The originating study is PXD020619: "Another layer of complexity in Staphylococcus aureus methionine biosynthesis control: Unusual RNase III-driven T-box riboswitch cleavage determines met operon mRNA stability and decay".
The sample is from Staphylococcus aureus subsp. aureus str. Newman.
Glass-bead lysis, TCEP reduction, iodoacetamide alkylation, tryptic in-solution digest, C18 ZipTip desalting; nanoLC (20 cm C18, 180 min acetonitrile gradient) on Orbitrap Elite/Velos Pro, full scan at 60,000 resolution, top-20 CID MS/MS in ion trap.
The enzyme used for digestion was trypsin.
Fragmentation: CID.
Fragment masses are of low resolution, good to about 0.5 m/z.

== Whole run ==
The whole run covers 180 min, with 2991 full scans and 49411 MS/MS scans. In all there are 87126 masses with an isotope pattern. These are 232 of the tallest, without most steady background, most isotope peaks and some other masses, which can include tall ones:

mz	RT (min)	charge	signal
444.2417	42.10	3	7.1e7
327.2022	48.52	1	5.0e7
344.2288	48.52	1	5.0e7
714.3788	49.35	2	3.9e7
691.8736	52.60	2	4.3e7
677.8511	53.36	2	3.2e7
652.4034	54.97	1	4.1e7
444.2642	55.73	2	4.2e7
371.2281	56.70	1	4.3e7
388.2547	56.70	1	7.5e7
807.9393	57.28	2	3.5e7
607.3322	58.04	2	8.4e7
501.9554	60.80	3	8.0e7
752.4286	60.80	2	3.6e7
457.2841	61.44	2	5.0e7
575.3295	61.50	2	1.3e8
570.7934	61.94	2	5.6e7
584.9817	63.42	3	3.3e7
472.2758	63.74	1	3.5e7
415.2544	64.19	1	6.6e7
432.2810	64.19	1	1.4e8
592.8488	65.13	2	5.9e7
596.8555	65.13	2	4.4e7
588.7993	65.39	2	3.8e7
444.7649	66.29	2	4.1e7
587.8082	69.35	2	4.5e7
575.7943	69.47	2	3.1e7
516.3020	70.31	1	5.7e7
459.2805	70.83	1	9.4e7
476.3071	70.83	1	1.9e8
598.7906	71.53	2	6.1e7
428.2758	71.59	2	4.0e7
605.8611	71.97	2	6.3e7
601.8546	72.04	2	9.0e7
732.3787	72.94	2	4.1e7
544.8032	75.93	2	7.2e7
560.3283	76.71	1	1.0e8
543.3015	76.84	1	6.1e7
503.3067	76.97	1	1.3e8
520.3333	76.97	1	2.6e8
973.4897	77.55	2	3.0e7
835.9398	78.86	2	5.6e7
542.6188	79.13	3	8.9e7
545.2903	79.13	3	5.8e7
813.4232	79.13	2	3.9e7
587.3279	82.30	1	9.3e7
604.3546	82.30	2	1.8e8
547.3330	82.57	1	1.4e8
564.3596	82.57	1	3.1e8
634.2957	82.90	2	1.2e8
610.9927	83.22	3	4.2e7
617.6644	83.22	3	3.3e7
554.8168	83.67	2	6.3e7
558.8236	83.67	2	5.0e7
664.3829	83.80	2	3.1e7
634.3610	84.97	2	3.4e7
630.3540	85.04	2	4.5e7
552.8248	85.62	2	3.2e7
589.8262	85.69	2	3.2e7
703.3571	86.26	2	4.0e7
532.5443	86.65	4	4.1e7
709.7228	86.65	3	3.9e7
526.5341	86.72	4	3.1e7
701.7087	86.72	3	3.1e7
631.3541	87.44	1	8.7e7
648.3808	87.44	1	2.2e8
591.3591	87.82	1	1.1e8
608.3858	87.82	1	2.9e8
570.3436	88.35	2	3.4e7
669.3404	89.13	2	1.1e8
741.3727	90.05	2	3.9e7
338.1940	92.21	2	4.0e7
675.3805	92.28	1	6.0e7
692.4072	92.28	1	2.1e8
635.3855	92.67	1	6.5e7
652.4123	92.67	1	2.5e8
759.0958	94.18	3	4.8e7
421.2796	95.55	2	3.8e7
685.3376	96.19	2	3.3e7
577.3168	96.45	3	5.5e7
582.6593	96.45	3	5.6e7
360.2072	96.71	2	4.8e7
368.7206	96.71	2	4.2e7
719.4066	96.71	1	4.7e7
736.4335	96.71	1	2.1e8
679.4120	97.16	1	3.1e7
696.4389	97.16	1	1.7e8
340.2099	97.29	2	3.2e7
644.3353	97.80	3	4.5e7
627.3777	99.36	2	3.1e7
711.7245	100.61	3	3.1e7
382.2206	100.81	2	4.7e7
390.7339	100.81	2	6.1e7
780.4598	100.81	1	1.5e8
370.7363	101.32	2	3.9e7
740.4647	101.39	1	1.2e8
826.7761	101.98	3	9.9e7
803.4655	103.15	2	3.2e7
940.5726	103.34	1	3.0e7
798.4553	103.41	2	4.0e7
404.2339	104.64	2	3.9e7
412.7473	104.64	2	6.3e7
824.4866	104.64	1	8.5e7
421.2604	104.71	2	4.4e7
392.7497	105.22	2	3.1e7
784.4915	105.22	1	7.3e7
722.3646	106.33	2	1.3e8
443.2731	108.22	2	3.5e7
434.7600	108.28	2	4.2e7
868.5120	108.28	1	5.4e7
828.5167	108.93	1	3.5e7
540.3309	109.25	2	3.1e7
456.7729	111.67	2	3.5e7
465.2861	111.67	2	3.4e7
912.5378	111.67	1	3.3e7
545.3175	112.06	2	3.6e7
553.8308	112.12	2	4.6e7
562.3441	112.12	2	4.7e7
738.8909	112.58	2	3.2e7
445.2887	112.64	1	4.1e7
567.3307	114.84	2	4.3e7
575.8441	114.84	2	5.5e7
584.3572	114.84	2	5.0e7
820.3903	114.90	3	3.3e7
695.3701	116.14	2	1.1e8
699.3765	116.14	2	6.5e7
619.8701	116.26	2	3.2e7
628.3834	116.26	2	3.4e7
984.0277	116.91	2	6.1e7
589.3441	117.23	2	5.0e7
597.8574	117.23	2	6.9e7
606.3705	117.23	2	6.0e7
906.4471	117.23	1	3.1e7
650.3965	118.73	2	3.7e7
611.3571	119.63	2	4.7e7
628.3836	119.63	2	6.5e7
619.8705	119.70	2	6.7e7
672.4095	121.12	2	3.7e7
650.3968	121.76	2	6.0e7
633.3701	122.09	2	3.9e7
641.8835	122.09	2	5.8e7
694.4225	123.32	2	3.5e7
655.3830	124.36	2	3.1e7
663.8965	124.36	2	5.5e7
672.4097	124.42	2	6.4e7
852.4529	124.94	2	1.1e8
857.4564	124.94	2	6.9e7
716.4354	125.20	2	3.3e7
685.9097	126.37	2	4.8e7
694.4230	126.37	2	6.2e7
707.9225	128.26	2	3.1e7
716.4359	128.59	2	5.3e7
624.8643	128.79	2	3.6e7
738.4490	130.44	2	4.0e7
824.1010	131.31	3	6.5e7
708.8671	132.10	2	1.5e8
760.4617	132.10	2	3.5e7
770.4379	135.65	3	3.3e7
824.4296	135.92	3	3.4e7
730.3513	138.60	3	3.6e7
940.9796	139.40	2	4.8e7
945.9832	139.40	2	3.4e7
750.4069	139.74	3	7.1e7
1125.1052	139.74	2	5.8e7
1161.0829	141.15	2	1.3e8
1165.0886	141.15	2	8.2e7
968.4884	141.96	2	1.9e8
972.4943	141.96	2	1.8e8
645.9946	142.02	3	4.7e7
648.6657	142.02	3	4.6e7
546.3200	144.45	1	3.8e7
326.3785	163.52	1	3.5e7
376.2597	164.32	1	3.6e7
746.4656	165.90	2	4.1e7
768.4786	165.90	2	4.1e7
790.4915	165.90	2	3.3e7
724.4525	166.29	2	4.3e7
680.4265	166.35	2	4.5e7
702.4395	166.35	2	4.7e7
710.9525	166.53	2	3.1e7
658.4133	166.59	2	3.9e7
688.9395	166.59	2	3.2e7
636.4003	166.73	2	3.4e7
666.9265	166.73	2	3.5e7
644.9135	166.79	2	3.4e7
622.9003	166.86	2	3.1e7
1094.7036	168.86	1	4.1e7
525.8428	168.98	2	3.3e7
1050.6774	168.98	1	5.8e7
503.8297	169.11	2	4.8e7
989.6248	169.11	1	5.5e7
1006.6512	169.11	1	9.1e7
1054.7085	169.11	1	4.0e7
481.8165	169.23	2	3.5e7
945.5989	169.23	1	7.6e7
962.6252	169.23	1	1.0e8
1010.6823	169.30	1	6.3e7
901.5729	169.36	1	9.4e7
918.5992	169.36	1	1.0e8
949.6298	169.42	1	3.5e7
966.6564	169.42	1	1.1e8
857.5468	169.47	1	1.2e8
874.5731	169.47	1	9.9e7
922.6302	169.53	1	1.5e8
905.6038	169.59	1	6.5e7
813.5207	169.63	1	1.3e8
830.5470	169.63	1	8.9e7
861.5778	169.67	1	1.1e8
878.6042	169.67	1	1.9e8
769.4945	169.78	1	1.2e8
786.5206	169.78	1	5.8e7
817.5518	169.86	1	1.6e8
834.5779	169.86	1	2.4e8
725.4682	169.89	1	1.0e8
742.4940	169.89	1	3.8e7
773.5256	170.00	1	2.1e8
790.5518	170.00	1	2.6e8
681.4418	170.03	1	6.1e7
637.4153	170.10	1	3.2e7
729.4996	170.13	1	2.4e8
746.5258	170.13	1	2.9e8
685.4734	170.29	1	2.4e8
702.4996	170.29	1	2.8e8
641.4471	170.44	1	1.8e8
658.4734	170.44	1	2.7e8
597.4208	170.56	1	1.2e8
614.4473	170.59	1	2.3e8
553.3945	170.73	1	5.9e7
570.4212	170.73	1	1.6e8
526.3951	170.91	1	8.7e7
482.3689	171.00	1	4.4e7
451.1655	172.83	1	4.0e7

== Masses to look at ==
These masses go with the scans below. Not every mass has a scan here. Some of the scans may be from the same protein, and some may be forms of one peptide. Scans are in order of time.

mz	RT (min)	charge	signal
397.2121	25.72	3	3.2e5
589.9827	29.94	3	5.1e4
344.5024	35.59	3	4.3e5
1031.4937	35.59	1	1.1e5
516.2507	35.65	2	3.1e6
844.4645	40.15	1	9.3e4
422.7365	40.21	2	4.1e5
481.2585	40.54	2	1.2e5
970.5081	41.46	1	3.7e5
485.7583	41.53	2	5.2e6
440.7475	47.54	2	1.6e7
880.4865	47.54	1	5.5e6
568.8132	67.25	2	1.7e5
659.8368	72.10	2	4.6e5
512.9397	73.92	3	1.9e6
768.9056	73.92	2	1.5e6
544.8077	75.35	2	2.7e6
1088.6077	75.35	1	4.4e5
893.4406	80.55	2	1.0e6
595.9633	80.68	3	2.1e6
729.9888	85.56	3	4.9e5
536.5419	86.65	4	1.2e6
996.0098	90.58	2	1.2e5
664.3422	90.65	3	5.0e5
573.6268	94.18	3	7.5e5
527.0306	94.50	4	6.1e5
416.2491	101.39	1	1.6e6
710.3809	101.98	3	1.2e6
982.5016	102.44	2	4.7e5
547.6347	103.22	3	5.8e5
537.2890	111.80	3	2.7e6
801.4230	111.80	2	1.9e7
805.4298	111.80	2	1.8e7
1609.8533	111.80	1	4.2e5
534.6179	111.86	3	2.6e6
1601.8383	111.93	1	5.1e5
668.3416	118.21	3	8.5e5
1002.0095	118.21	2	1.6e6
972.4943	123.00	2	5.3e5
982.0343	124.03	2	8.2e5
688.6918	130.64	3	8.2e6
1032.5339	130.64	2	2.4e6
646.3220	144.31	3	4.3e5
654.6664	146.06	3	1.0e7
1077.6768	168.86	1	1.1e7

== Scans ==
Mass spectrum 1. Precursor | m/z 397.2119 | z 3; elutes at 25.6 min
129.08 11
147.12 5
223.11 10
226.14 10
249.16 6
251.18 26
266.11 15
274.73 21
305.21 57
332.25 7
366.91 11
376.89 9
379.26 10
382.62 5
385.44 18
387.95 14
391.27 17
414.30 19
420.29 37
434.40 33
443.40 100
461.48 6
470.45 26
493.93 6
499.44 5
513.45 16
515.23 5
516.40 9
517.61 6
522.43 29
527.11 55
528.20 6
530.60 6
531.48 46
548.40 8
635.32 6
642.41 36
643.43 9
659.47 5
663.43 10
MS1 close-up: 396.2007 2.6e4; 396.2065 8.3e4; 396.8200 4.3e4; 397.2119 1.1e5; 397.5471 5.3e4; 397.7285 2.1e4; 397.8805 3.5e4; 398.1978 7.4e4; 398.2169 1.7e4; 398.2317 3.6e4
Proposed peptide: HLYLDKDTGK (0.99)
Protein: Beta-ketoacyl-[acyl-carrier-protein] synthase III (fabH, A6QFJ3)
Annotated peaks:
129.08: y1-H2O
147.12: y1
251.18: b2
274.73: y5(2+)
305.21: y3
332.25: y6(2+)
376.89: b6-H2O(2+)
391.27: precursor-H2O(3+)
414.30: b3
420.29: y4
434.40: b7-H2O(2+)
443.40: b7(2+)
461.48: y8-H2O(2+)
470.45: y8(2+)
493.93: b8(2+)
499.44: a4
513.45: b9-H2O(2+)
522.43: b9(2+)
527.11: y9(2+)
548.40: y5
642.41: b5
643.43: b5 iso1
663.43: y6

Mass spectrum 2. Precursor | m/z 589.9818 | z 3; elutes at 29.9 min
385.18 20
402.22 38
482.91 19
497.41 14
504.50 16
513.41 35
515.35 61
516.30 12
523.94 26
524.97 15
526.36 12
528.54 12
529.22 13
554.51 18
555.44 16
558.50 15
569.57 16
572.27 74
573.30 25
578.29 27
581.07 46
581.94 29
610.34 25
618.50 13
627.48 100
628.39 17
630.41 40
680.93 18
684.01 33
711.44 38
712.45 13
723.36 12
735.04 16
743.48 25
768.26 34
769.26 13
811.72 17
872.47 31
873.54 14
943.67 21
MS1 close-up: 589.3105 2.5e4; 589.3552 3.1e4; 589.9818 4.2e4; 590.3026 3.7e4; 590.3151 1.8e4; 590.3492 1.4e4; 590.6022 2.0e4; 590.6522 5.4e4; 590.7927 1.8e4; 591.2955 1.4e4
Proposed peptide: (cam)-GRNPQTGKEIDIPASK (0.70); else something else (0.30)
Protein: DNA-binding protein HU (hup, Q99U17), if the peptide is right
Annotated peaks:
402.22: y4
504.50: b9-H2O(2+)
513.41: b9(2+)
515.35: y5
516.30: y5 iso1
529.22: y10(2+)
610.34: b5
618.50: b11-H2O(2+)
627.48: b11(2+)
630.41: y6
684.01: b12(2+)
711.44: b6
712.45: b6 iso1
723.36: b13-H2O(2+)
743.48: y7
768.26: b14(2+) or b7
811.72: b15(2+)
872.47: y8
873.54: y8 iso1

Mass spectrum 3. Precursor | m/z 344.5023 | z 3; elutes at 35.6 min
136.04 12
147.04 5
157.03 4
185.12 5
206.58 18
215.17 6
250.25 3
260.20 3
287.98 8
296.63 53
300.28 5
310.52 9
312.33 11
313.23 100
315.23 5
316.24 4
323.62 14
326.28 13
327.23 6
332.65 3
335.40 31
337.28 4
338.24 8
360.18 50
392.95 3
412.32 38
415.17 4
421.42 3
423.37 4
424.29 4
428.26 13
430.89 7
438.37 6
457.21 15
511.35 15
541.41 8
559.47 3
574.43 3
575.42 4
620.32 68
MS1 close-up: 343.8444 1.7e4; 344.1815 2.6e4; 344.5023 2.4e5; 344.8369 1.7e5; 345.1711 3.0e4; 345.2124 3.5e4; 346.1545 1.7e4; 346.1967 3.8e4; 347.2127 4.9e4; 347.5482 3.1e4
Proposed peptide: DHGFYVQR(+10) (0.98)
Protein: Uncharacterized protein (NWMN_0347, A0A0H3K6W6)
Annotated peaks:
136.04: imm(Y)
185.12: y1
287.98: y4(2+)
310.52: b5(2+)
313.23: y2
360.18: b6(2+)
412.32: y3
424.29: b7(2+)
457.21: b4
575.42: y4
620.32: b5

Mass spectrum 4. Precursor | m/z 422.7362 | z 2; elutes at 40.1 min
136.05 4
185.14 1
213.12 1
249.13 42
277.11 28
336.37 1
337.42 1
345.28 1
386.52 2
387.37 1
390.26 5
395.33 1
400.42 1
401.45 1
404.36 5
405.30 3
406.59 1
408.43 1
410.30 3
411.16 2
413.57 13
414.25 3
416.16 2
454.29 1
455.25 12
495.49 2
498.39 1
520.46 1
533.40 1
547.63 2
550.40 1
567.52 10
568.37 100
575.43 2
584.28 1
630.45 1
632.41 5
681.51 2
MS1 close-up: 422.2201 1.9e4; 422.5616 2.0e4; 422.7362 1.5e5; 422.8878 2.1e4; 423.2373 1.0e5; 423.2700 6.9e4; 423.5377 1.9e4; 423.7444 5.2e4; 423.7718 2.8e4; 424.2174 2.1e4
Proposed peptide: YILGQDK(+8) (0.98)
Protein: Uncharacterized protein (NWMN_0347, A0A0H3K6W6)
Annotated peaks:
249.13: a2
277.11: b2
390.26: b3
413.57: precursor-H2O(2+)
455.25: y4
568.37: y5

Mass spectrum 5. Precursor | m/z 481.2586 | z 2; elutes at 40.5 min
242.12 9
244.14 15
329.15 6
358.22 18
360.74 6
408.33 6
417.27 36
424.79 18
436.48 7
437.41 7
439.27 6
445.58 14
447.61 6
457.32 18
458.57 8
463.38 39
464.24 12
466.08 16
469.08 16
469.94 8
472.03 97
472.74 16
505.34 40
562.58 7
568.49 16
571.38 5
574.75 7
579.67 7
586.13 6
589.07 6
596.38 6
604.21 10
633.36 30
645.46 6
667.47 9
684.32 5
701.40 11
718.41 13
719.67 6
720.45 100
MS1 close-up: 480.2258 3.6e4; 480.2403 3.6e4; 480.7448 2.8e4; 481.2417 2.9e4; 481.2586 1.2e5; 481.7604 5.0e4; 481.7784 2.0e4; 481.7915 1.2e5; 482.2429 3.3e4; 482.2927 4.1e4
Proposed peptide: AGISQFNPK (0.99)
Protein: Putative pyruvate, phosphate dikinase regulatory protein (NWMN_1466, A6QHA6) (or a close relative)
Annotated peaks:
242.12: b3
244.14: y2
329.15: b4
358.22: y3
360.74: y6(2+)
417.27: y7(2+)
439.27: b5-H2O
457.32: b5
472.03: precursor-H2O(2+)
505.34: y4
604.21: b6
633.36: y5
701.40: b7-NH3
718.41: b7
720.45: y6

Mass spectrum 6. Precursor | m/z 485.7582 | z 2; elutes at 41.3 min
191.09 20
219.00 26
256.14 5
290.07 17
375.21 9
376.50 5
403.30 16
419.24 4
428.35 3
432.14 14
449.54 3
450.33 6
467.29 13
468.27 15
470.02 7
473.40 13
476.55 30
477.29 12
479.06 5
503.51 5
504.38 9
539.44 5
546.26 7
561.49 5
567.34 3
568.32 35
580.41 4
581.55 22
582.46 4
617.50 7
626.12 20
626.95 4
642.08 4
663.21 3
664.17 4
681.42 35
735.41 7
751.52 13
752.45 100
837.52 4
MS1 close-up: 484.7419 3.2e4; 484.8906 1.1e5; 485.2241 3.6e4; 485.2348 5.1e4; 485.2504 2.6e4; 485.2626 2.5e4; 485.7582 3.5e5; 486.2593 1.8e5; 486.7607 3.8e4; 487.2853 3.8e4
Proposed peptide: AFAIK(+8)PSND (0.99)
Protein: Uncharacterized protein (NWMN_0347, A0A0H3K6W6)
Annotated peaks:
191.09: a2
219.00: b2
290.07: b3
403.30: b4
432.14: y4
450.33: y8(2+)
476.55: precursor-H2O(2+)
539.44: b5
568.32: y5
681.42: y6
735.41: y7-NH3
752.45: y7
837.52: b8

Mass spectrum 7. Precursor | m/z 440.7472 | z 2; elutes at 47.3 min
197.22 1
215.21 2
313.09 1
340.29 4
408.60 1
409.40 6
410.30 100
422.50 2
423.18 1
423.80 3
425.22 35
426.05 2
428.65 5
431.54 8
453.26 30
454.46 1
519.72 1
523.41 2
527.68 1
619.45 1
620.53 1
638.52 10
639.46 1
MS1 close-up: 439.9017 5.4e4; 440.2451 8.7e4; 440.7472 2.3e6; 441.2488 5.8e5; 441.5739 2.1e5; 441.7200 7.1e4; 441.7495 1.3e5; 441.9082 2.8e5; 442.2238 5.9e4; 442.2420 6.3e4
Proposed peptide: EIDIPASK(+8) (0.99)
Protein: DNA-binding protein HU (hup, Q99U17)
Annotated peaks:
215.21: a2
340.29: b3-H2O
410.30: y4
453.26: b4-H2O
523.41: y5
638.52: y6

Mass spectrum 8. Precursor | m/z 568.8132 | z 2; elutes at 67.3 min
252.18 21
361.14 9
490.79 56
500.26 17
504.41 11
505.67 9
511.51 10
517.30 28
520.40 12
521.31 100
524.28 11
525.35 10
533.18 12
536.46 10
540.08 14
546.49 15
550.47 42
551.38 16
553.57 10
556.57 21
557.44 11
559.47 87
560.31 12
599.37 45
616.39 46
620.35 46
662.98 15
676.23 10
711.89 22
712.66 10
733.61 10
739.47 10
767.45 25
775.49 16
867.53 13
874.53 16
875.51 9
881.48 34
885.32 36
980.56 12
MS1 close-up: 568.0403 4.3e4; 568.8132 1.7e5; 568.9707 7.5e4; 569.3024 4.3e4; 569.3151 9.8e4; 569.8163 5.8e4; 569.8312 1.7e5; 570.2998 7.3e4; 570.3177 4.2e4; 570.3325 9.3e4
Proposed peptide: GVVNFVPGDPK(+8) (0.99)
Protein: 1-pyrroline-5-carboxylate dehydrogenase (rocA, A6QK44)
Annotated peaks:
252.18: y2
490.79: y9(2+)
500.26: b5-NH3
517.30: b5
521.31: y5
559.47: precursor-H2O(2+)
599.37: b6-NH3
616.39: b6
620.35: y6
767.45: y7
867.53: b9-H2O
881.48: y8
885.32: b9
980.56: y9

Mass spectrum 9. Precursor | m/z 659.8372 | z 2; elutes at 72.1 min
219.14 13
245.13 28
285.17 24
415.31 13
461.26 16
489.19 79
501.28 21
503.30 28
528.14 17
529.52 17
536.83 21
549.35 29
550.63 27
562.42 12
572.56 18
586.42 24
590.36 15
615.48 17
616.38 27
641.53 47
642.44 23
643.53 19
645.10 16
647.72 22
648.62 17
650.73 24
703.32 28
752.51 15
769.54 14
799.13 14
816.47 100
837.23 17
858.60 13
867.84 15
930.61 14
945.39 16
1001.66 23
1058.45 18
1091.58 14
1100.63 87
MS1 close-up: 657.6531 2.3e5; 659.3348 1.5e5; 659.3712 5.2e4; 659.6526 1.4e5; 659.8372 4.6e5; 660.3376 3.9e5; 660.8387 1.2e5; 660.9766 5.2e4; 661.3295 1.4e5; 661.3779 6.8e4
Proposed peptide: MNKTDLINAVAE (0.99)
Protein: DNA-binding protein HU (hup, Q99U17)
Annotated peaks:
219.14: y2
501.28: b9(2+)
503.30: y5
590.36: b5
616.38: y6
650.73: precursor-H2O(2+)
703.32: b6
816.47: b7
930.61: b8
945.39: y9
1001.66: b9
1100.63: b10

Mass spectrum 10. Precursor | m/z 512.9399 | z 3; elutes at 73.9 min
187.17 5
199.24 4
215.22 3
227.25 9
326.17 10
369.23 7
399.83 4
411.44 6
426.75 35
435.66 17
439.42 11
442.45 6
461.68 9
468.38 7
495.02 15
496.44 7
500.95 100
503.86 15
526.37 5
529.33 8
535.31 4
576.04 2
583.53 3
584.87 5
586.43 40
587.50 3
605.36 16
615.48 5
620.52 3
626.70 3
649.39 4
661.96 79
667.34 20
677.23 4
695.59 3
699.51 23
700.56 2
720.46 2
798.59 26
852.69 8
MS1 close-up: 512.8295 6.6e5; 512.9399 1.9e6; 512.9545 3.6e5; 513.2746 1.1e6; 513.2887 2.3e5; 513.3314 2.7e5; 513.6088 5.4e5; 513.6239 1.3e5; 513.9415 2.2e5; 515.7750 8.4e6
Proposed peptide: EHGTIEPGTFVALR(+10) (0.99)
Protein: Uncharacterized protein (NWMN_0347, A0A0H3K6W6)
Annotated peaks:
369.23: y3
411.44: b8(2+)
426.75: y8-H2O(2+)
435.66: y8(2+)
461.68: b9(2+)
468.38: y4
535.31: b10(2+)
584.87: b11(2+)
615.48: y5
620.52: b12(2+)
649.39: b6-H2O
667.34: b6
699.51: y6-NH3
700.56: y6-NH3 iso1

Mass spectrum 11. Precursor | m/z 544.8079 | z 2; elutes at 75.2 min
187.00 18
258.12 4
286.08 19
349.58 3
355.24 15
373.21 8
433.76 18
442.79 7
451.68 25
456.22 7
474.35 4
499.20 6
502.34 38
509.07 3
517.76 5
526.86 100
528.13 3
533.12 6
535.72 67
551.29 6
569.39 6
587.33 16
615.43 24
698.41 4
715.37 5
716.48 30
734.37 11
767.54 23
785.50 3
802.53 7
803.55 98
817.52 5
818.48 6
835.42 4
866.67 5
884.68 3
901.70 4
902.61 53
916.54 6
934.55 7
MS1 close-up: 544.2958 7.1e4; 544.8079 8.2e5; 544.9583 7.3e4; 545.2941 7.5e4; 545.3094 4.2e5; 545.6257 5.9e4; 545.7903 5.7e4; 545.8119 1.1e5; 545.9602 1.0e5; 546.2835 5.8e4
Proposed peptide: GEVSTLFTVK(+8) (0.99)
Protein: Uncharacterized protein (NWMN_0347, A0A0H3K6W6)
Annotated peaks:
187.00: b2
258.12: a3
286.08: b3
355.24: y3 or b4-H2O
373.21: b4
451.68: y8(2+)
456.22: b5-H2O
474.35: b5
502.34: y4
535.72: precursor-H2O(2+)
569.39: b6-H2O
587.33: b6
615.43: y5
698.41: y6-H2O
716.48: y6
734.37: b7
785.50: y7-H2O
803.55: y7
817.52: b8-H2O
835.42: b8
884.68: y8-H2O
902.61: y8
916.54: b9-H2O
934.55: b9

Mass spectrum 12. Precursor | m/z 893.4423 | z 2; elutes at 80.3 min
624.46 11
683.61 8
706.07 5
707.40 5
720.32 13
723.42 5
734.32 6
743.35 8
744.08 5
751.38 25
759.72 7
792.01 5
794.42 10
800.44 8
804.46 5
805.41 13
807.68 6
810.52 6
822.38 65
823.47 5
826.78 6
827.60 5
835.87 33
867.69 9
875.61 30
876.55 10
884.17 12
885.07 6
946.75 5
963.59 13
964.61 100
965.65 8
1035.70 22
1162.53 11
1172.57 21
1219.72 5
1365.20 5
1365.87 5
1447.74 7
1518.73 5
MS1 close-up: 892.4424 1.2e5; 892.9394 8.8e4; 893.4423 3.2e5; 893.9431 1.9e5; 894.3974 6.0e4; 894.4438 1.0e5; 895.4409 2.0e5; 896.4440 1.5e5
Proposed peptide: DANGQQHAPGWGLDALK(+8) (0.99)
Protein: Uncharacterized protein (NWMN_0347, A0A0H3K6W6)
Annotated peaks:
624.46: y6
706.07: y13-H2O(2+)
723.42: a7
734.32: b7-NH3
743.35: y14(2+)
751.38: b7
794.42: a8
800.44: y15(2+)
804.46: b8-H2O
805.41: b8-NH3
810.52: y7
822.38: b8
823.47: b8 iso1
835.87: y16(2+)
867.69: y8
964.61: y9
965.65: y9 iso1
1035.70: y10
1162.53: b11
1172.57: y11
1219.72: b12
1447.74: b14
1518.73: b15

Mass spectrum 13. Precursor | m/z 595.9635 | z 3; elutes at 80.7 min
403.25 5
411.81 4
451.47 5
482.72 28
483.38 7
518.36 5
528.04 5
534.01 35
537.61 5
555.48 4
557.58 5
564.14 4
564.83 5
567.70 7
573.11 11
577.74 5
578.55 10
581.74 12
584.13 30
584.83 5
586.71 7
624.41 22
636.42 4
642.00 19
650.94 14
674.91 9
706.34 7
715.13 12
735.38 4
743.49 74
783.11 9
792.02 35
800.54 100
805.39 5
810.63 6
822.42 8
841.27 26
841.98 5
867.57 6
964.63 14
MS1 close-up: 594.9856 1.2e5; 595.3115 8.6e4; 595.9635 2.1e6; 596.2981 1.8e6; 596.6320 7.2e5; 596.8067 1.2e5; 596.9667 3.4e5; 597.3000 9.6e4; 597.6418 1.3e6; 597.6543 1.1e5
Same neutral mass as scan 12, at another charge and at about the same time. Shared peaks include scan 12's b8, y6, y7, y8, y9, y14(2+) and y15(2+).
Proposed peptide: DANGQQHAPGWGLDALK(+8) (0.99)
Protein: Uncharacterized protein (NWMN_0347, A0A0H3K6W6)
Annotated peaks:
411.81: b8(2+)
482.72: y9(2+)
518.36: y10(2+)
534.01: y15(3+)
573.11: b11-H2O(2+)
581.74: b11(2+)
624.41: y6
642.00: y12-H2O(2+)
650.94: y12(2+)
715.13: y13(2+)
743.49: y14(2+)
800.54: y15(2+)
805.39: b8-NH3
810.63: y7
822.42: b8
867.57: y8
964.63: y9

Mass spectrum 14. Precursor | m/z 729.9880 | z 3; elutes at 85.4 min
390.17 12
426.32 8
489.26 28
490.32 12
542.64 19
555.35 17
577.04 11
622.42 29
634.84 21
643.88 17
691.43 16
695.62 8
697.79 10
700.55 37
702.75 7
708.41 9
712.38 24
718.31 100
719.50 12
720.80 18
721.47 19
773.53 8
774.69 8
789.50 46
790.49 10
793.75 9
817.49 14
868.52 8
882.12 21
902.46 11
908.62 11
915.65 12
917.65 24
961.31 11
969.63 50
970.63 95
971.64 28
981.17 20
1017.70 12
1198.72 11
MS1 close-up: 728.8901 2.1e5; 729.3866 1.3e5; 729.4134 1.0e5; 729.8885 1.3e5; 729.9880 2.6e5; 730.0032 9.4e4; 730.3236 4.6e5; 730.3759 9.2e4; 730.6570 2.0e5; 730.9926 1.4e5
Proposed peptide: HWADDDQDTSDLAYEASLK(+8) (0.99)
Protein: Beta-ketoacyl-[acyl-carrier-protein] synthase III (fabH, A6QFJ3)
Annotated peaks:
426.32: y4
542.64: b9(2+)
555.35: y5
634.84: b11-H2O(2+)
643.88: b11(2+)
691.43: b12-H2O(2+)
700.55: b12(2+)
712.38: a6
718.31: y6
719.50: y6 iso1
773.53: y14-H2O(2+)
789.50: y7
790.49: y7 iso1
817.49: b14(2+)
868.52: b7
882.12: b15(2+)
902.46: y8
908.62: b16-H2O(2+)
917.65: b16(2+)
961.31: b17(2+)
1017.70: b18(2+) or y9

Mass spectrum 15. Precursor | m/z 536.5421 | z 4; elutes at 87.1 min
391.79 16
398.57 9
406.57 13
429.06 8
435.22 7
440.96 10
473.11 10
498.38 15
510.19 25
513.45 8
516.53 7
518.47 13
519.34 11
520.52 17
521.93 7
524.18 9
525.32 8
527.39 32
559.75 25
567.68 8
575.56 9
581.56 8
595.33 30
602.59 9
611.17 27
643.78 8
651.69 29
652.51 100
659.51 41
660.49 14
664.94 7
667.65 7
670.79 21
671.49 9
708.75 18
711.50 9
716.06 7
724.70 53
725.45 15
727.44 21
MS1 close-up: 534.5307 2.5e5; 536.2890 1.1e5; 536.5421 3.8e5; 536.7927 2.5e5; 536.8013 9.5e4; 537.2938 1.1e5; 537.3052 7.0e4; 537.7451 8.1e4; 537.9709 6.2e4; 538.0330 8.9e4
Proposed peptide: M(ox)NK(+8)TDLINAVAEQADLTK(+8)K(+8) (0.80); else something else (0.20)
Protein: DNA-binding protein HU (hup, Q99U17), if the peptide is right
Annotated peaks:
510.19: y9(2+)
513.45: b9(2+)
559.75: y10(2+)
595.33: y11(2+)
652.51: y12(2+)
727.44: b6

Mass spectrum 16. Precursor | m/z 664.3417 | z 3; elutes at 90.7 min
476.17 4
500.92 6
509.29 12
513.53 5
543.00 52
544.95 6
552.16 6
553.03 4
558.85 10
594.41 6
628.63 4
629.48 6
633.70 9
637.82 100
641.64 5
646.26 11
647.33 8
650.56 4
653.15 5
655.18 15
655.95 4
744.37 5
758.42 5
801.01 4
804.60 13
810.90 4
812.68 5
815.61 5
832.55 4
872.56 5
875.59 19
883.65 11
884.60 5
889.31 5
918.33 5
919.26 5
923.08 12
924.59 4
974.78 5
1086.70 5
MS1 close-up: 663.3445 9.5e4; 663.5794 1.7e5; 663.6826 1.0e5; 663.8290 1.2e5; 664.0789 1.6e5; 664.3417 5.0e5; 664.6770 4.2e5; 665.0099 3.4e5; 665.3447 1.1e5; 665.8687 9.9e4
Proposed peptide: M(ox)NKTDLINAVAEQADLTK (0.99)
Protein: DNA-binding protein HU (hup, Q99U17)
Annotated peaks:
509.29: b9(2+)
558.85: b10(2+)
594.41: b11(2+)
804.60: y7
832.55: b7
872.56: b16(2+)
875.59: y8
974.78: y9

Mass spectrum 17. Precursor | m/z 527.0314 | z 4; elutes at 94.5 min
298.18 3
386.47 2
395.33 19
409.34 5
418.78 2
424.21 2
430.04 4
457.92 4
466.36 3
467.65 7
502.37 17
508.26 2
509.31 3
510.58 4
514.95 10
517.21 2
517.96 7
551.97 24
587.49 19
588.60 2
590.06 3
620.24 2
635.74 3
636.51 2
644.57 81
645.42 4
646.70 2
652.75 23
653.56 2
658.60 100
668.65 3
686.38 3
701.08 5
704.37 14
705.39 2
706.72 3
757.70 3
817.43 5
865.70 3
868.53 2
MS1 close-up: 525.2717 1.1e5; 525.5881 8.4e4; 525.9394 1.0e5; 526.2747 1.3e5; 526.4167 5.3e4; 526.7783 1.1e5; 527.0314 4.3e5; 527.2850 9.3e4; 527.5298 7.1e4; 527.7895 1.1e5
Proposed peptide: M(ox)NKTDLVNAVAEQADLTKK (0.45); else something else (0.55)
Protein: a variant or close relative of DNA-binding protein HU (hup, Q99U17), if the peptide is right
Annotated peaks:
502.37: b9(2+) or y9(2+)
551.97: y10(2+) or b10(2+)
587.49: y11(2+) or b11(2+)
644.57: y12(2+)

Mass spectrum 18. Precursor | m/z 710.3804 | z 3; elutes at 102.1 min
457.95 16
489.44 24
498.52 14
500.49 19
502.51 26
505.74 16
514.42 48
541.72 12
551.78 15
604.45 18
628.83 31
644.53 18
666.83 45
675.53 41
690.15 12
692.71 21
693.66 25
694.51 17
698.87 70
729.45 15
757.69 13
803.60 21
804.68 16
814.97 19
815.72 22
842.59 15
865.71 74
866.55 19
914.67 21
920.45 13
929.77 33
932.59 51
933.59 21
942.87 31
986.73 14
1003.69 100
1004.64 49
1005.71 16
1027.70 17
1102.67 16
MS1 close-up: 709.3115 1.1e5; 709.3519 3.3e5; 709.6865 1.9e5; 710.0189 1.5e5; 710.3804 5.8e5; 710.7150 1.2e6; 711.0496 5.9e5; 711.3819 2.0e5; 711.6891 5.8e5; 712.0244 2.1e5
Proposed peptide: (+26)-MNKTDLINAVAEQADLTKK (0.85); else something else (0.15)
Protein: DNA-binding protein HU (hup, Q99U17)
Annotated peaks:
489.44: y4
502.51: y9(2+)
514.42: b9(2+)
551.78: y10(2+)
604.45: y5
644.53: y12(2+)
675.53: y6
729.45: b6
757.69: y14(2+)
803.60: y7
814.97: y15(2+)
842.59: b7
865.71: y16(2+)
929.77: y17(2+)
932.59: y8
933.59: y8 iso1
986.73: y18(2+)
1003.69: y9
1004.64: y9 iso1
1027.70: b9
1102.67: y10

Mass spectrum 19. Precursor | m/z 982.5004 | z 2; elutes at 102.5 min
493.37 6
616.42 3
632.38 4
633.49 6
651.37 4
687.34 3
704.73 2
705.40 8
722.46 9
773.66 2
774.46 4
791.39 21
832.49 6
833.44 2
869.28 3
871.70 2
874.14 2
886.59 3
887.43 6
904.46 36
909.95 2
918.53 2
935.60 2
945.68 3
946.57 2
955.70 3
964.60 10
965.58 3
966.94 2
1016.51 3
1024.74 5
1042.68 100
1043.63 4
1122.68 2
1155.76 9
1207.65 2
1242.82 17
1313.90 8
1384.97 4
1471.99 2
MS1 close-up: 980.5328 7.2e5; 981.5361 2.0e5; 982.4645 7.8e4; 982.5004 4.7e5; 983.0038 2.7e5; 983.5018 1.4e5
Proposed peptide: (cam)-YGNTSAASIPLSIDQELK (0.65); else something else (0.35)
Protein: Beta-ketoacyl-[acyl-carrier-protein] synthase III (fabH, A6QFJ3), if the peptide is right
Annotated peaks:
493.37: b4
632.38: y5
633.49: b6-H2O
651.37: b6
705.40: b7-NH3
722.46: b7
791.39: b8-H2O
832.49: y7
833.44: y7 iso1
904.46: b9-H2O
945.68: y8
1024.74: y9-H2O
1042.68: y9
1043.63: y9 iso1
1155.76: y10
1242.82: y11
1313.90: y12
1384.97: y13
1471.99: y14

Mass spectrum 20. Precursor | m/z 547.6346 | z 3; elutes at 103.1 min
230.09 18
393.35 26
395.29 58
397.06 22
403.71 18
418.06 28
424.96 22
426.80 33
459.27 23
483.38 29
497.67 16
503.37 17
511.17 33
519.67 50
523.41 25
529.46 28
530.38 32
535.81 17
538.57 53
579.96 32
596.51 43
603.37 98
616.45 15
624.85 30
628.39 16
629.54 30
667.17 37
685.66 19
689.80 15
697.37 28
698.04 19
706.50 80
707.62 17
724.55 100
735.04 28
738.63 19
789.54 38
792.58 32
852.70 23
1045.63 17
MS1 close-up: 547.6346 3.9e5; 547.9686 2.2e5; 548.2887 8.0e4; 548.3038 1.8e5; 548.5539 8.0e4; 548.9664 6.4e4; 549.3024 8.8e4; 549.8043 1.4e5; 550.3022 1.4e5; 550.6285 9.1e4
Proposed peptide: TQYPLWQQLNTLK(+8) (0.99)
Protein: Uncharacterized protein (NWMN_0347, A0A0H3K6W6)
Annotated peaks:
230.09: b2
393.35: b3
395.29: b6(2+)
418.06: y7-H2O(2+)
426.80: y7(2+)
459.27: b7(2+)
483.38: y4
519.67: y8(2+)
523.41: b8(2+)
579.96: b9(2+)
596.51: y5
603.37: b5
624.85: y10(2+)
706.50: y11(2+)
724.55: y6
735.04: b12-H2O(2+)
789.54: b6
852.70: y7
1045.63: b8

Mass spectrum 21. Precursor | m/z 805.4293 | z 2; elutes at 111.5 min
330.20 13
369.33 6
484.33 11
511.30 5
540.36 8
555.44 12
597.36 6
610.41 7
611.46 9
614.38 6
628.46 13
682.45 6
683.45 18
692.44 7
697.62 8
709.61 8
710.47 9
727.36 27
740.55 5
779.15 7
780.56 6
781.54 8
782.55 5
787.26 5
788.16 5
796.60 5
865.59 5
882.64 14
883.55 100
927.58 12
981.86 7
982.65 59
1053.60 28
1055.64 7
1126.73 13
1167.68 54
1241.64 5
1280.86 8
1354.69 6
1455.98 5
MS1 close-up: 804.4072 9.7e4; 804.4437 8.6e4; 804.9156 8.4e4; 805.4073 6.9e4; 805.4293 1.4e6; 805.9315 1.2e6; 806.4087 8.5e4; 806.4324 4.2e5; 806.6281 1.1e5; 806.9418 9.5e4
Proposed peptide: TDLINAVAEQADLTK(+8) (0.99)
Protein: DNA-binding protein HU (hup, Q99U17)
Annotated peaks:
330.20: b3
369.33: y3
484.33: y4
540.36: b5-NH3
555.44: y5
610.41: b6-H2O
611.46: b6-NH3
628.46: b6
683.45: y6
697.62: y13(2+)
709.61: b7-H2O
710.47: b7-NH3
727.36: b7
780.56: b8-H2O
781.54: b8-NH3
782.55: b8-NH3 iso1
796.60: precursor-H2O(2+)
865.59: y8-H2O
883.55: y8
927.58: b9
982.65: y9
1053.60: y10
1055.64: b10
1126.73: b11
1167.68: y11
1241.64: b12
1280.86: y12
1354.69: b13
1455.98: b14

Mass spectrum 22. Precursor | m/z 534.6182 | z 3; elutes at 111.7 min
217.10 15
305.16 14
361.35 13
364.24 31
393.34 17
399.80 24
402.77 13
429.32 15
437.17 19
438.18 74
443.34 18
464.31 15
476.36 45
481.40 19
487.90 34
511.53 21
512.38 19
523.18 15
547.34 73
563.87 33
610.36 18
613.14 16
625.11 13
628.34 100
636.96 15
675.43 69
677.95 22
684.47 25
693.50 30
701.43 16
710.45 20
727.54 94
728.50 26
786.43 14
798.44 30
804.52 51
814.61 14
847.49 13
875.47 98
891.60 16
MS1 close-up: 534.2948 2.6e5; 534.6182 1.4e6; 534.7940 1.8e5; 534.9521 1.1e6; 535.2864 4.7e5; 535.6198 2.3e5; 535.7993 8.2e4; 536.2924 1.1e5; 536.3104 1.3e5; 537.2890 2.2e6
Against scan 21, the neutral mass is about 8.01 Da lighter. Recurring here: that scan's b6 and b7. Moved by the same mass: that scan's y3 to 361.35, y4 to 476.36, y5 to 547.34, y6 to 675.43, y8 to 875.47.
Proposed peptide: TDLINAVAEQADLTK (0.99)
Protein: DNA-binding protein HU (hup, Q99U17)
Annotated peaks:
217.10: b2
361.35: y3
364.24: b7(2+)
399.80: b8(2+)
402.77: y7(2+)
429.32: y8-H2O(2+)
438.18: y8(2+)
443.34: b4
464.31: b9(2+)
476.36: y4
487.90: y9(2+)
547.34: y5
563.87: b11(2+)
610.36: b6-H2O
628.34: b6
636.96: y12(2+)
675.43: y6
677.95: b13(2+)
684.47: y13-H2O(2+)
693.50: y13(2+)
710.45: b7-NH3
727.54: b7
786.43: y7-H2O
798.44: b8
804.52: y7
875.47: y8

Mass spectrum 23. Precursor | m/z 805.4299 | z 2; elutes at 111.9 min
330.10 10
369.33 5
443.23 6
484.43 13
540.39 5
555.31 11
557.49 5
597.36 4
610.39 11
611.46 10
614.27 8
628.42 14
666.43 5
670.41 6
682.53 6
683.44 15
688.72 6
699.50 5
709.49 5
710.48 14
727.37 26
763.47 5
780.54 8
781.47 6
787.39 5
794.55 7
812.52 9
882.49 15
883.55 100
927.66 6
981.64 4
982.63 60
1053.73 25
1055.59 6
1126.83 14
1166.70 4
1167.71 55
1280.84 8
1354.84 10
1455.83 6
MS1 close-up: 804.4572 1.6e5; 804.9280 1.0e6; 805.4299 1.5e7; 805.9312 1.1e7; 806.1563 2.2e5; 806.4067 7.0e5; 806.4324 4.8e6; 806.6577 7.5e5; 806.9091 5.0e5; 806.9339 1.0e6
The same precursor as scan 21 and at about the same time. Recurring here: that scan's y4, y5, y6, y8, y9, y10, y11 and y12.
Proposed peptide: TDLINAVAEQADLTK(+8) (0.99)
Protein: DNA-binding protein HU (hup, Q99U17)
Annotated peaks:
330.10: b3
369.33: y3
443.23: b4
484.43: y4
540.39: b5-NH3
555.31: y5
557.49: b5
610.39: b6-H2O
628.42: b6
666.43: y6-NH3
683.44: y6
688.72: y13-H2O(2+)
699.50: a7
709.49: b7-H2O
710.48: b7-NH3
727.37: b7
780.54: b8-H2O
794.55: y7-H2O
812.52: y7
883.55: y8
927.66: b9
982.63: y9
1053.73: y10
1055.59: b10
1126.83: b11
1167.71: y11
1280.84: y12
1354.84: b13
1455.83: b14

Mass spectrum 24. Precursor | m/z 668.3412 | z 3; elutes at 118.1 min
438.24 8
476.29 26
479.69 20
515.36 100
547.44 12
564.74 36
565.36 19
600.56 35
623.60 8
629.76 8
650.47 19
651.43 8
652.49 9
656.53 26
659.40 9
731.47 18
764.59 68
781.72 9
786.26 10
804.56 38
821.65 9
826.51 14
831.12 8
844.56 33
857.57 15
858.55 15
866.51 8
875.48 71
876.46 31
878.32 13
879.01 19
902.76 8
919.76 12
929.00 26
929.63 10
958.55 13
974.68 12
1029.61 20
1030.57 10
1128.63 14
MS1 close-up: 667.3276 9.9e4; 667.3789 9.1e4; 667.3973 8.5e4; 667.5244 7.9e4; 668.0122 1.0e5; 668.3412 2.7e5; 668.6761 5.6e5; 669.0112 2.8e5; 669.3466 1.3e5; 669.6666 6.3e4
Proposed peptide: (ac)-MNKTDLVNAVAEQADLTK (0.90); else MNK(ac)TDLVNAVAEQADLTK (0.05)
Protein: a variant or close relative of DNA-binding protein HU (hup, Q99U17)
Annotated peaks, taking the likeliest candidate:
476.29: y4
515.36: b9(2+)
547.44: y5
564.74: b10(2+)
600.56: b11(2+)
629.76: y12(2+)
764.59: b14(2+)
804.56: y7
826.51: b7-H2O
844.56: b7
857.57: y8-H2O
858.55: y16(2+) or y8-NH3
875.48: y8
876.46: y8 iso1
929.00: b17(2+)
958.55: b8
974.68: y9
1029.61: b9
1030.57: b9 iso1
1128.63: b10

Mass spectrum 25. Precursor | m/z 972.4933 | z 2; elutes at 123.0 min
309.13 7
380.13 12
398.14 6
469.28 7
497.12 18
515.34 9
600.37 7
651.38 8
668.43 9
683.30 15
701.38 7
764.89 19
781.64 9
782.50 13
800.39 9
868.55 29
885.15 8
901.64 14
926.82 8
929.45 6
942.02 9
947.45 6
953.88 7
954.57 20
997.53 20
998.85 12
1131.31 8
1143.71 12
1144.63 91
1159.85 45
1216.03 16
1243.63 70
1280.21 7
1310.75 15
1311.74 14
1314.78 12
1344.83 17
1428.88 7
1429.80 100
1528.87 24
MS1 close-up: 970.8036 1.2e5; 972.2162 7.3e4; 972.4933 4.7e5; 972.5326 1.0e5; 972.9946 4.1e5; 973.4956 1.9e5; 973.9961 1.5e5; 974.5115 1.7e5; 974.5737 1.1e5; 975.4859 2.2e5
Proposed peptide: EAGSAVDAVFESIQNSLAK(+8) (0.99)
Protein: DNA-binding protein HU (hup, Q99U17)
Annotated peaks:
398.14: b5-H2O
515.34: b6
651.38: y6-NH3
668.43: y6
683.30: b8-H2O
701.38: b8
764.89: y14(2+)
781.64: y7
782.50: b9-H2O
800.39: b9
868.55: y8
929.45: b10-H2O
947.45: b10
997.53: y9
1144.63: y10
1243.63: y11
1314.78: y12
1429.80: y13
1528.87: y14

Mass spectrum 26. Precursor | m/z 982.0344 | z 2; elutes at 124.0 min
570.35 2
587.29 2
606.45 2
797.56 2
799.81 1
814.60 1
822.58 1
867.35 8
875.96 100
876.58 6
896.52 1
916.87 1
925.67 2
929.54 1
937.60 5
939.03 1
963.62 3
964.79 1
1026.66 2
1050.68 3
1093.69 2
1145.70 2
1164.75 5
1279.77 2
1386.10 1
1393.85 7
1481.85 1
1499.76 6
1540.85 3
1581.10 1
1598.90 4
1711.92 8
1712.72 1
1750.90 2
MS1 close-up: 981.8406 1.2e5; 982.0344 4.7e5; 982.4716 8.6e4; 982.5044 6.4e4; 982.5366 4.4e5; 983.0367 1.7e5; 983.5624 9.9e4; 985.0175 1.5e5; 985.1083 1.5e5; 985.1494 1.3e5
Proposed peptide: IVPLFNDNIDTDQIIPK(+8) (0.99)
Protein: 3-isopropylmalate dehydratase small subunit (leuD, A6QIQ6)
Annotated peaks:
606.45: y5
822.58: y7
875.96: y15(2+)
937.60: y8
1026.66: b9
1050.68: y9
1164.75: y10
1279.77: y11
1393.85: y12
1540.85: y13
1598.90: b14
1711.92: b15

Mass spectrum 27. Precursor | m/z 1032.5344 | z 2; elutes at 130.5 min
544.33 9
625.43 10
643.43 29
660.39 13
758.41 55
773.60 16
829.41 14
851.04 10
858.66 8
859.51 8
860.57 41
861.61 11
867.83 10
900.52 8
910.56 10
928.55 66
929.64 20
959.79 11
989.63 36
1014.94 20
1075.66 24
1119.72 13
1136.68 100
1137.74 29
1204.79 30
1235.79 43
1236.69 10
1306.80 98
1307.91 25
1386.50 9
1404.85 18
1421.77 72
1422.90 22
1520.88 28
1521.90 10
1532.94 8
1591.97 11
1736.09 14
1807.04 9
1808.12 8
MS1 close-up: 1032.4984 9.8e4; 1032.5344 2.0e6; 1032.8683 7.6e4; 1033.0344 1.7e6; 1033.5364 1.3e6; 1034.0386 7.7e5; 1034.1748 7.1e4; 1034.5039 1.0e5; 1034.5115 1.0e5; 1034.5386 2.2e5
Proposed peptide: KEAGSAVDAVFESIQNSLAK (0.99)
Protein: DNA-binding protein HU (hup, Q99U17)
Annotated peaks:
544.33: b6
625.43: b7-H2O
643.43: b7
660.39: y6
758.41: b8
773.60: y7
829.41: b9
858.66: b17-H2O(2+)
860.57: y8
861.61: y8 iso1
900.52: a10
910.56: b10-H2O
928.55: b10
929.64: b10 iso1
959.79: b19(2+) or y19-H2O(2+)
989.63: y9
1075.66: b11
1119.72: y10-NH3
1136.68: y10
1137.74: y10 iso1
1204.79: b12
1235.79: y11
1236.69: y11 iso1
1306.80: y12
1307.91: y12 iso1
1404.85: b14
1421.77: y13
1422.90: y13 iso1
1520.88: y14
1521.90: y14 iso1
1532.94: b15
1591.97: y15
1736.09: y17
1807.04: y18
1808.12: y18 iso1

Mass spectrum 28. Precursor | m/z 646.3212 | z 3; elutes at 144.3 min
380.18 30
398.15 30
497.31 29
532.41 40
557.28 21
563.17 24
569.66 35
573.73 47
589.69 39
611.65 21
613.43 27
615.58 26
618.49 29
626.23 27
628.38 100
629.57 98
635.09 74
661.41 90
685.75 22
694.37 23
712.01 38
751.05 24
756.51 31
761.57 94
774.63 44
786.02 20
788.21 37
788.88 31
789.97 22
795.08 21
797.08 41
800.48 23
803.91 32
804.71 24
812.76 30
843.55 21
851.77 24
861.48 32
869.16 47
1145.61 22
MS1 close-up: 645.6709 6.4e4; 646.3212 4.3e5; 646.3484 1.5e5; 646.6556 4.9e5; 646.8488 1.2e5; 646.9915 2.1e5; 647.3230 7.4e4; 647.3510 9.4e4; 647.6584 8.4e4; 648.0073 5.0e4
Compared with scan 25, the neutral mass is about 7.03 Da lighter. Shared peaks include scan 25's b9. Shifted by that mass, divided by the ion's charge: that scan's y6 to 661.41, y7 to 774.63, y8 to 861.48, y14(2+) to 761.57.
Proposed peptide: EAGSAVDAVFESIQ(deam)NSLAK (0.75); else EAGSAVDAVFESIQN(deam)SLAK (0.20)
Protein: DNA-binding protein HU (hup, Q99U17)
Annotated peaks, taking the likeliest candidate:
398.15: b5-H2O
497.31: b6-H2O
532.41: y5
569.66: y10(2+)
661.41: y6
694.37: b14-H2O(2+)
712.01: y13(2+)
761.57: y14(2+)
774.63: y7
795.08: b16-H2O(2+)
797.08: y15(2+)
800.48: b9
803.91: b16(2+)
843.55: y8-H2O
861.48: y8
869.16: y17(2+)
1145.61: b12-H2O

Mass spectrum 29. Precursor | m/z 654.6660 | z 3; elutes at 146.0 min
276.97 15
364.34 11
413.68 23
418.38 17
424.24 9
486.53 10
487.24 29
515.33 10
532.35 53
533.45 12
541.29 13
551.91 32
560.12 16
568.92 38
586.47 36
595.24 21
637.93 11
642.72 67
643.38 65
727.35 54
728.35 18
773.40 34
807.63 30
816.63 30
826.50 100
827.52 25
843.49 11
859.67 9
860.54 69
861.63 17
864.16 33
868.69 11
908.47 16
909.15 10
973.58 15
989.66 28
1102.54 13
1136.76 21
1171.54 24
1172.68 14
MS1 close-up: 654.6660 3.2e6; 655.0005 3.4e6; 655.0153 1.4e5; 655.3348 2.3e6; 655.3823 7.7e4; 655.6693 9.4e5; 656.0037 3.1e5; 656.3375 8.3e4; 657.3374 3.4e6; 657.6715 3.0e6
Against scan 27, this peptide measures about 102.08 Da lighter. Recurring here: scan 27's y8, y9 and y10. Moved by the same mass: scan 27's b7 to 541.29 (b6 here), b9 to 727.35 (b8 here), b10 to 826.50 (b9 here), b11 to 973.58 (b10 here), b12 to 1102.54 (b11 here).
Proposed peptide: (+26)-EAGSAVDAVFESIQNSLAK (0.80); else something else (0.20)
Protein: DNA-binding protein HU (hup, Q99U17), if the peptide is right
Annotated peaks:
364.34: b8(2+)
413.68: b9(2+)
418.38: y4
424.24: b5-H2O
486.53: y9-H2O(2+)
487.24: b10(2+)
515.33: y5-NH3
532.35: y5
533.45: y5 iso1
541.29: b6
551.91: b11(2+)
568.92: y10(2+)
586.47: b12-H2O(2+)
595.24: b12(2+)
727.35: b8
728.35: b8 iso1
807.63: b16-H2O(2+)
816.63: b16(2+)
826.50: b9
827.52: b9 iso1
843.49: y8-NH3
859.67: y17-H2O(2+)
860.54: y8
861.63: y8 iso1
864.16: b17-H2O(2+)
868.69: y17(2+)
908.47: b18(2+)
973.58: b10
989.66: y9
1102.54: b11
1136.76: y10

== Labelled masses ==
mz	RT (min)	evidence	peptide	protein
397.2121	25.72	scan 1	HLYLDKDTGK	fabH
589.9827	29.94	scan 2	(cam)-GRNPQTGKEIDIPASK (uncertain)	hup, if the peptide is right
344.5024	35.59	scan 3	DHGFYVQR(+10)	Uncharacterized protein (A0A0H3K6W6)
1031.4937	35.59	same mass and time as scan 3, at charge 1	DHGFYVQR(+10)	Uncharacterized protein (A0A0H3K6W6)
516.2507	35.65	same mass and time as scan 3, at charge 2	DHGFYVQR(+10)	Uncharacterized protein (A0A0H3K6W6)
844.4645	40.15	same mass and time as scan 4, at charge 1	YILGQDK(+8)	Uncharacterized protein (A0A0H3K6W6)
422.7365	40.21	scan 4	YILGQDK(+8)	Uncharacterized protein (A0A0H3K6W6)
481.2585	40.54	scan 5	AGISQFNPK	NWMN_1466 (or a close relative)
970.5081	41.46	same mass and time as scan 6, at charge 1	AFAIK(+8)PSND	Uncharacterized protein (A0A0H3K6W6)
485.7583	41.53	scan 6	AFAIK(+8)PSND	Uncharacterized protein (A0A0H3K6W6)
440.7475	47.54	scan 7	EIDIPASK(+8)	hup
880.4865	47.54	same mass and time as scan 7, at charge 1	EIDIPASK(+8)	hup
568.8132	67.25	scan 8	GVVNFVPGDPK(+8)	rocA
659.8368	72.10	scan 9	MNKTDLINAVAE	hup
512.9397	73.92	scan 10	EHGTIEPGTFVALR(+10)	Uncharacterized protein (A0A0H3K6W6)
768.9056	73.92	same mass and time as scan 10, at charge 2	EHGTIEPGTFVALR(+10)	Uncharacterized protein (A0A0H3K6W6)
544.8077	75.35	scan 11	GEVSTLFTVK(+8)	Uncharacterized protein (A0A0H3K6W6)
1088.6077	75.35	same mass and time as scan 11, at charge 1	GEVSTLFTVK(+8)	Uncharacterized protein (A0A0H3K6W6)
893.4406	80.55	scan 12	DANGQQHAPGWGLDALK(+8)	Uncharacterized protein (A0A0H3K6W6)
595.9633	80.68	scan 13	DANGQQHAPGWGLDALK(+8)	Uncharacterized protein (A0A0H3K6W6)
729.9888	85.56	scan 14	HWADDDQDTSDLAYEASLK(+8)	fabH
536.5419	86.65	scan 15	M(ox)NK(+8)TDLINAVAEQADLTK(+8)K(+8) (uncertain)	hup, if the peptide is right
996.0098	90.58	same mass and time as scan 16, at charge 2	M(ox)NKTDLINAVAEQADLTK	hup
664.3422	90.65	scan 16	M(ox)NKTDLINAVAEQADLTK	hup
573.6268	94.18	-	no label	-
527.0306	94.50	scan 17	M(ox)NKTDLVNAVAEQADLTKK (only a guess)	a variant or close relative of hup, if the peptide is right
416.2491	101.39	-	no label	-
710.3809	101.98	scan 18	(+26)-MNKTDLINAVAEQADLTKK	hup
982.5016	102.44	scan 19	(cam)-YGNTSAASIPLSIDQELK (uncertain)	fabH, if the peptide is right
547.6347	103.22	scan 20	TQYPLWQQLNTLK(+8)	Uncharacterized protein (A0A0H3K6W6)
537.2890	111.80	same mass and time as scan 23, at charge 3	TDLINAVAEQADLTK(+8)	hup
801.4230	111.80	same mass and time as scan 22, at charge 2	TDLINAVAEQADLTK	hup
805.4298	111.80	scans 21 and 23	TDLINAVAEQADLTK(+8)	hup
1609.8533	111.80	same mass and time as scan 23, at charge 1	TDLINAVAEQADLTK(+8)	hup
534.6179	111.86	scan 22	TDLINAVAEQADLTK	hup
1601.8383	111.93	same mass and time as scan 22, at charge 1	TDLINAVAEQADLTK	hup
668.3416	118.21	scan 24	(ac)-MNKTDLVNAVAEQADLTK (site uncertain)	a variant or close relative of hup
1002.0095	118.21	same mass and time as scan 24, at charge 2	(ac)-MNKTDLVNAVAEQADLTK (site uncertain)	a variant or close relative of hup
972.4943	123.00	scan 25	EAGSAVDAVFESIQNSLAK(+8)	hup
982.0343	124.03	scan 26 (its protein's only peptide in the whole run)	IVPLFNDNIDTDQIIPK(+8)	leuD (rests on one peptide)
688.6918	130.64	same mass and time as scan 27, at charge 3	KEAGSAVDAVFESIQNSLAK	hup
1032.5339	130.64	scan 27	KEAGSAVDAVFESIQNSLAK	hup
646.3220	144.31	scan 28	EAGSAVDAVFESIQ(deam)NSLAK (site uncertain)	hup
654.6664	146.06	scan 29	(+26)-EAGSAVDAVFESIQNSLAK (uncertain)	hup, if the peptide is right
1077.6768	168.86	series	likely an ethoxylated polymer, in a series 44.026 Da apart in neutral mass	-

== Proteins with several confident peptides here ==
- Scans 1 and 14: 2 peptides of Beta-ketoacyl-[acyl-carrier-protein] synthase III (fabH, A6QFJ3). These scans cover residues 43-61 and 189-198 of its 313 residues. Scan 19 may belong here too.
- Scans 3, 4, 6, 10, 11, 12, 13 and 20: 7 peptides of Uncharacterized protein (NWMN_0347, A0A0H3K6W6). These scans cover residues 2-14, 38-55, 119-132, 149-165, 200-206 and 242-250 of its 250 residues.
- Scans 7, 9, 16, 18, 21, 22, 23, 24, 25, 27 and 28: 8 peptides of DNA-binding protein HU (hup, Q99U17) or of its close relatives. Scans 2, 15, 17 and 29 may belong here too.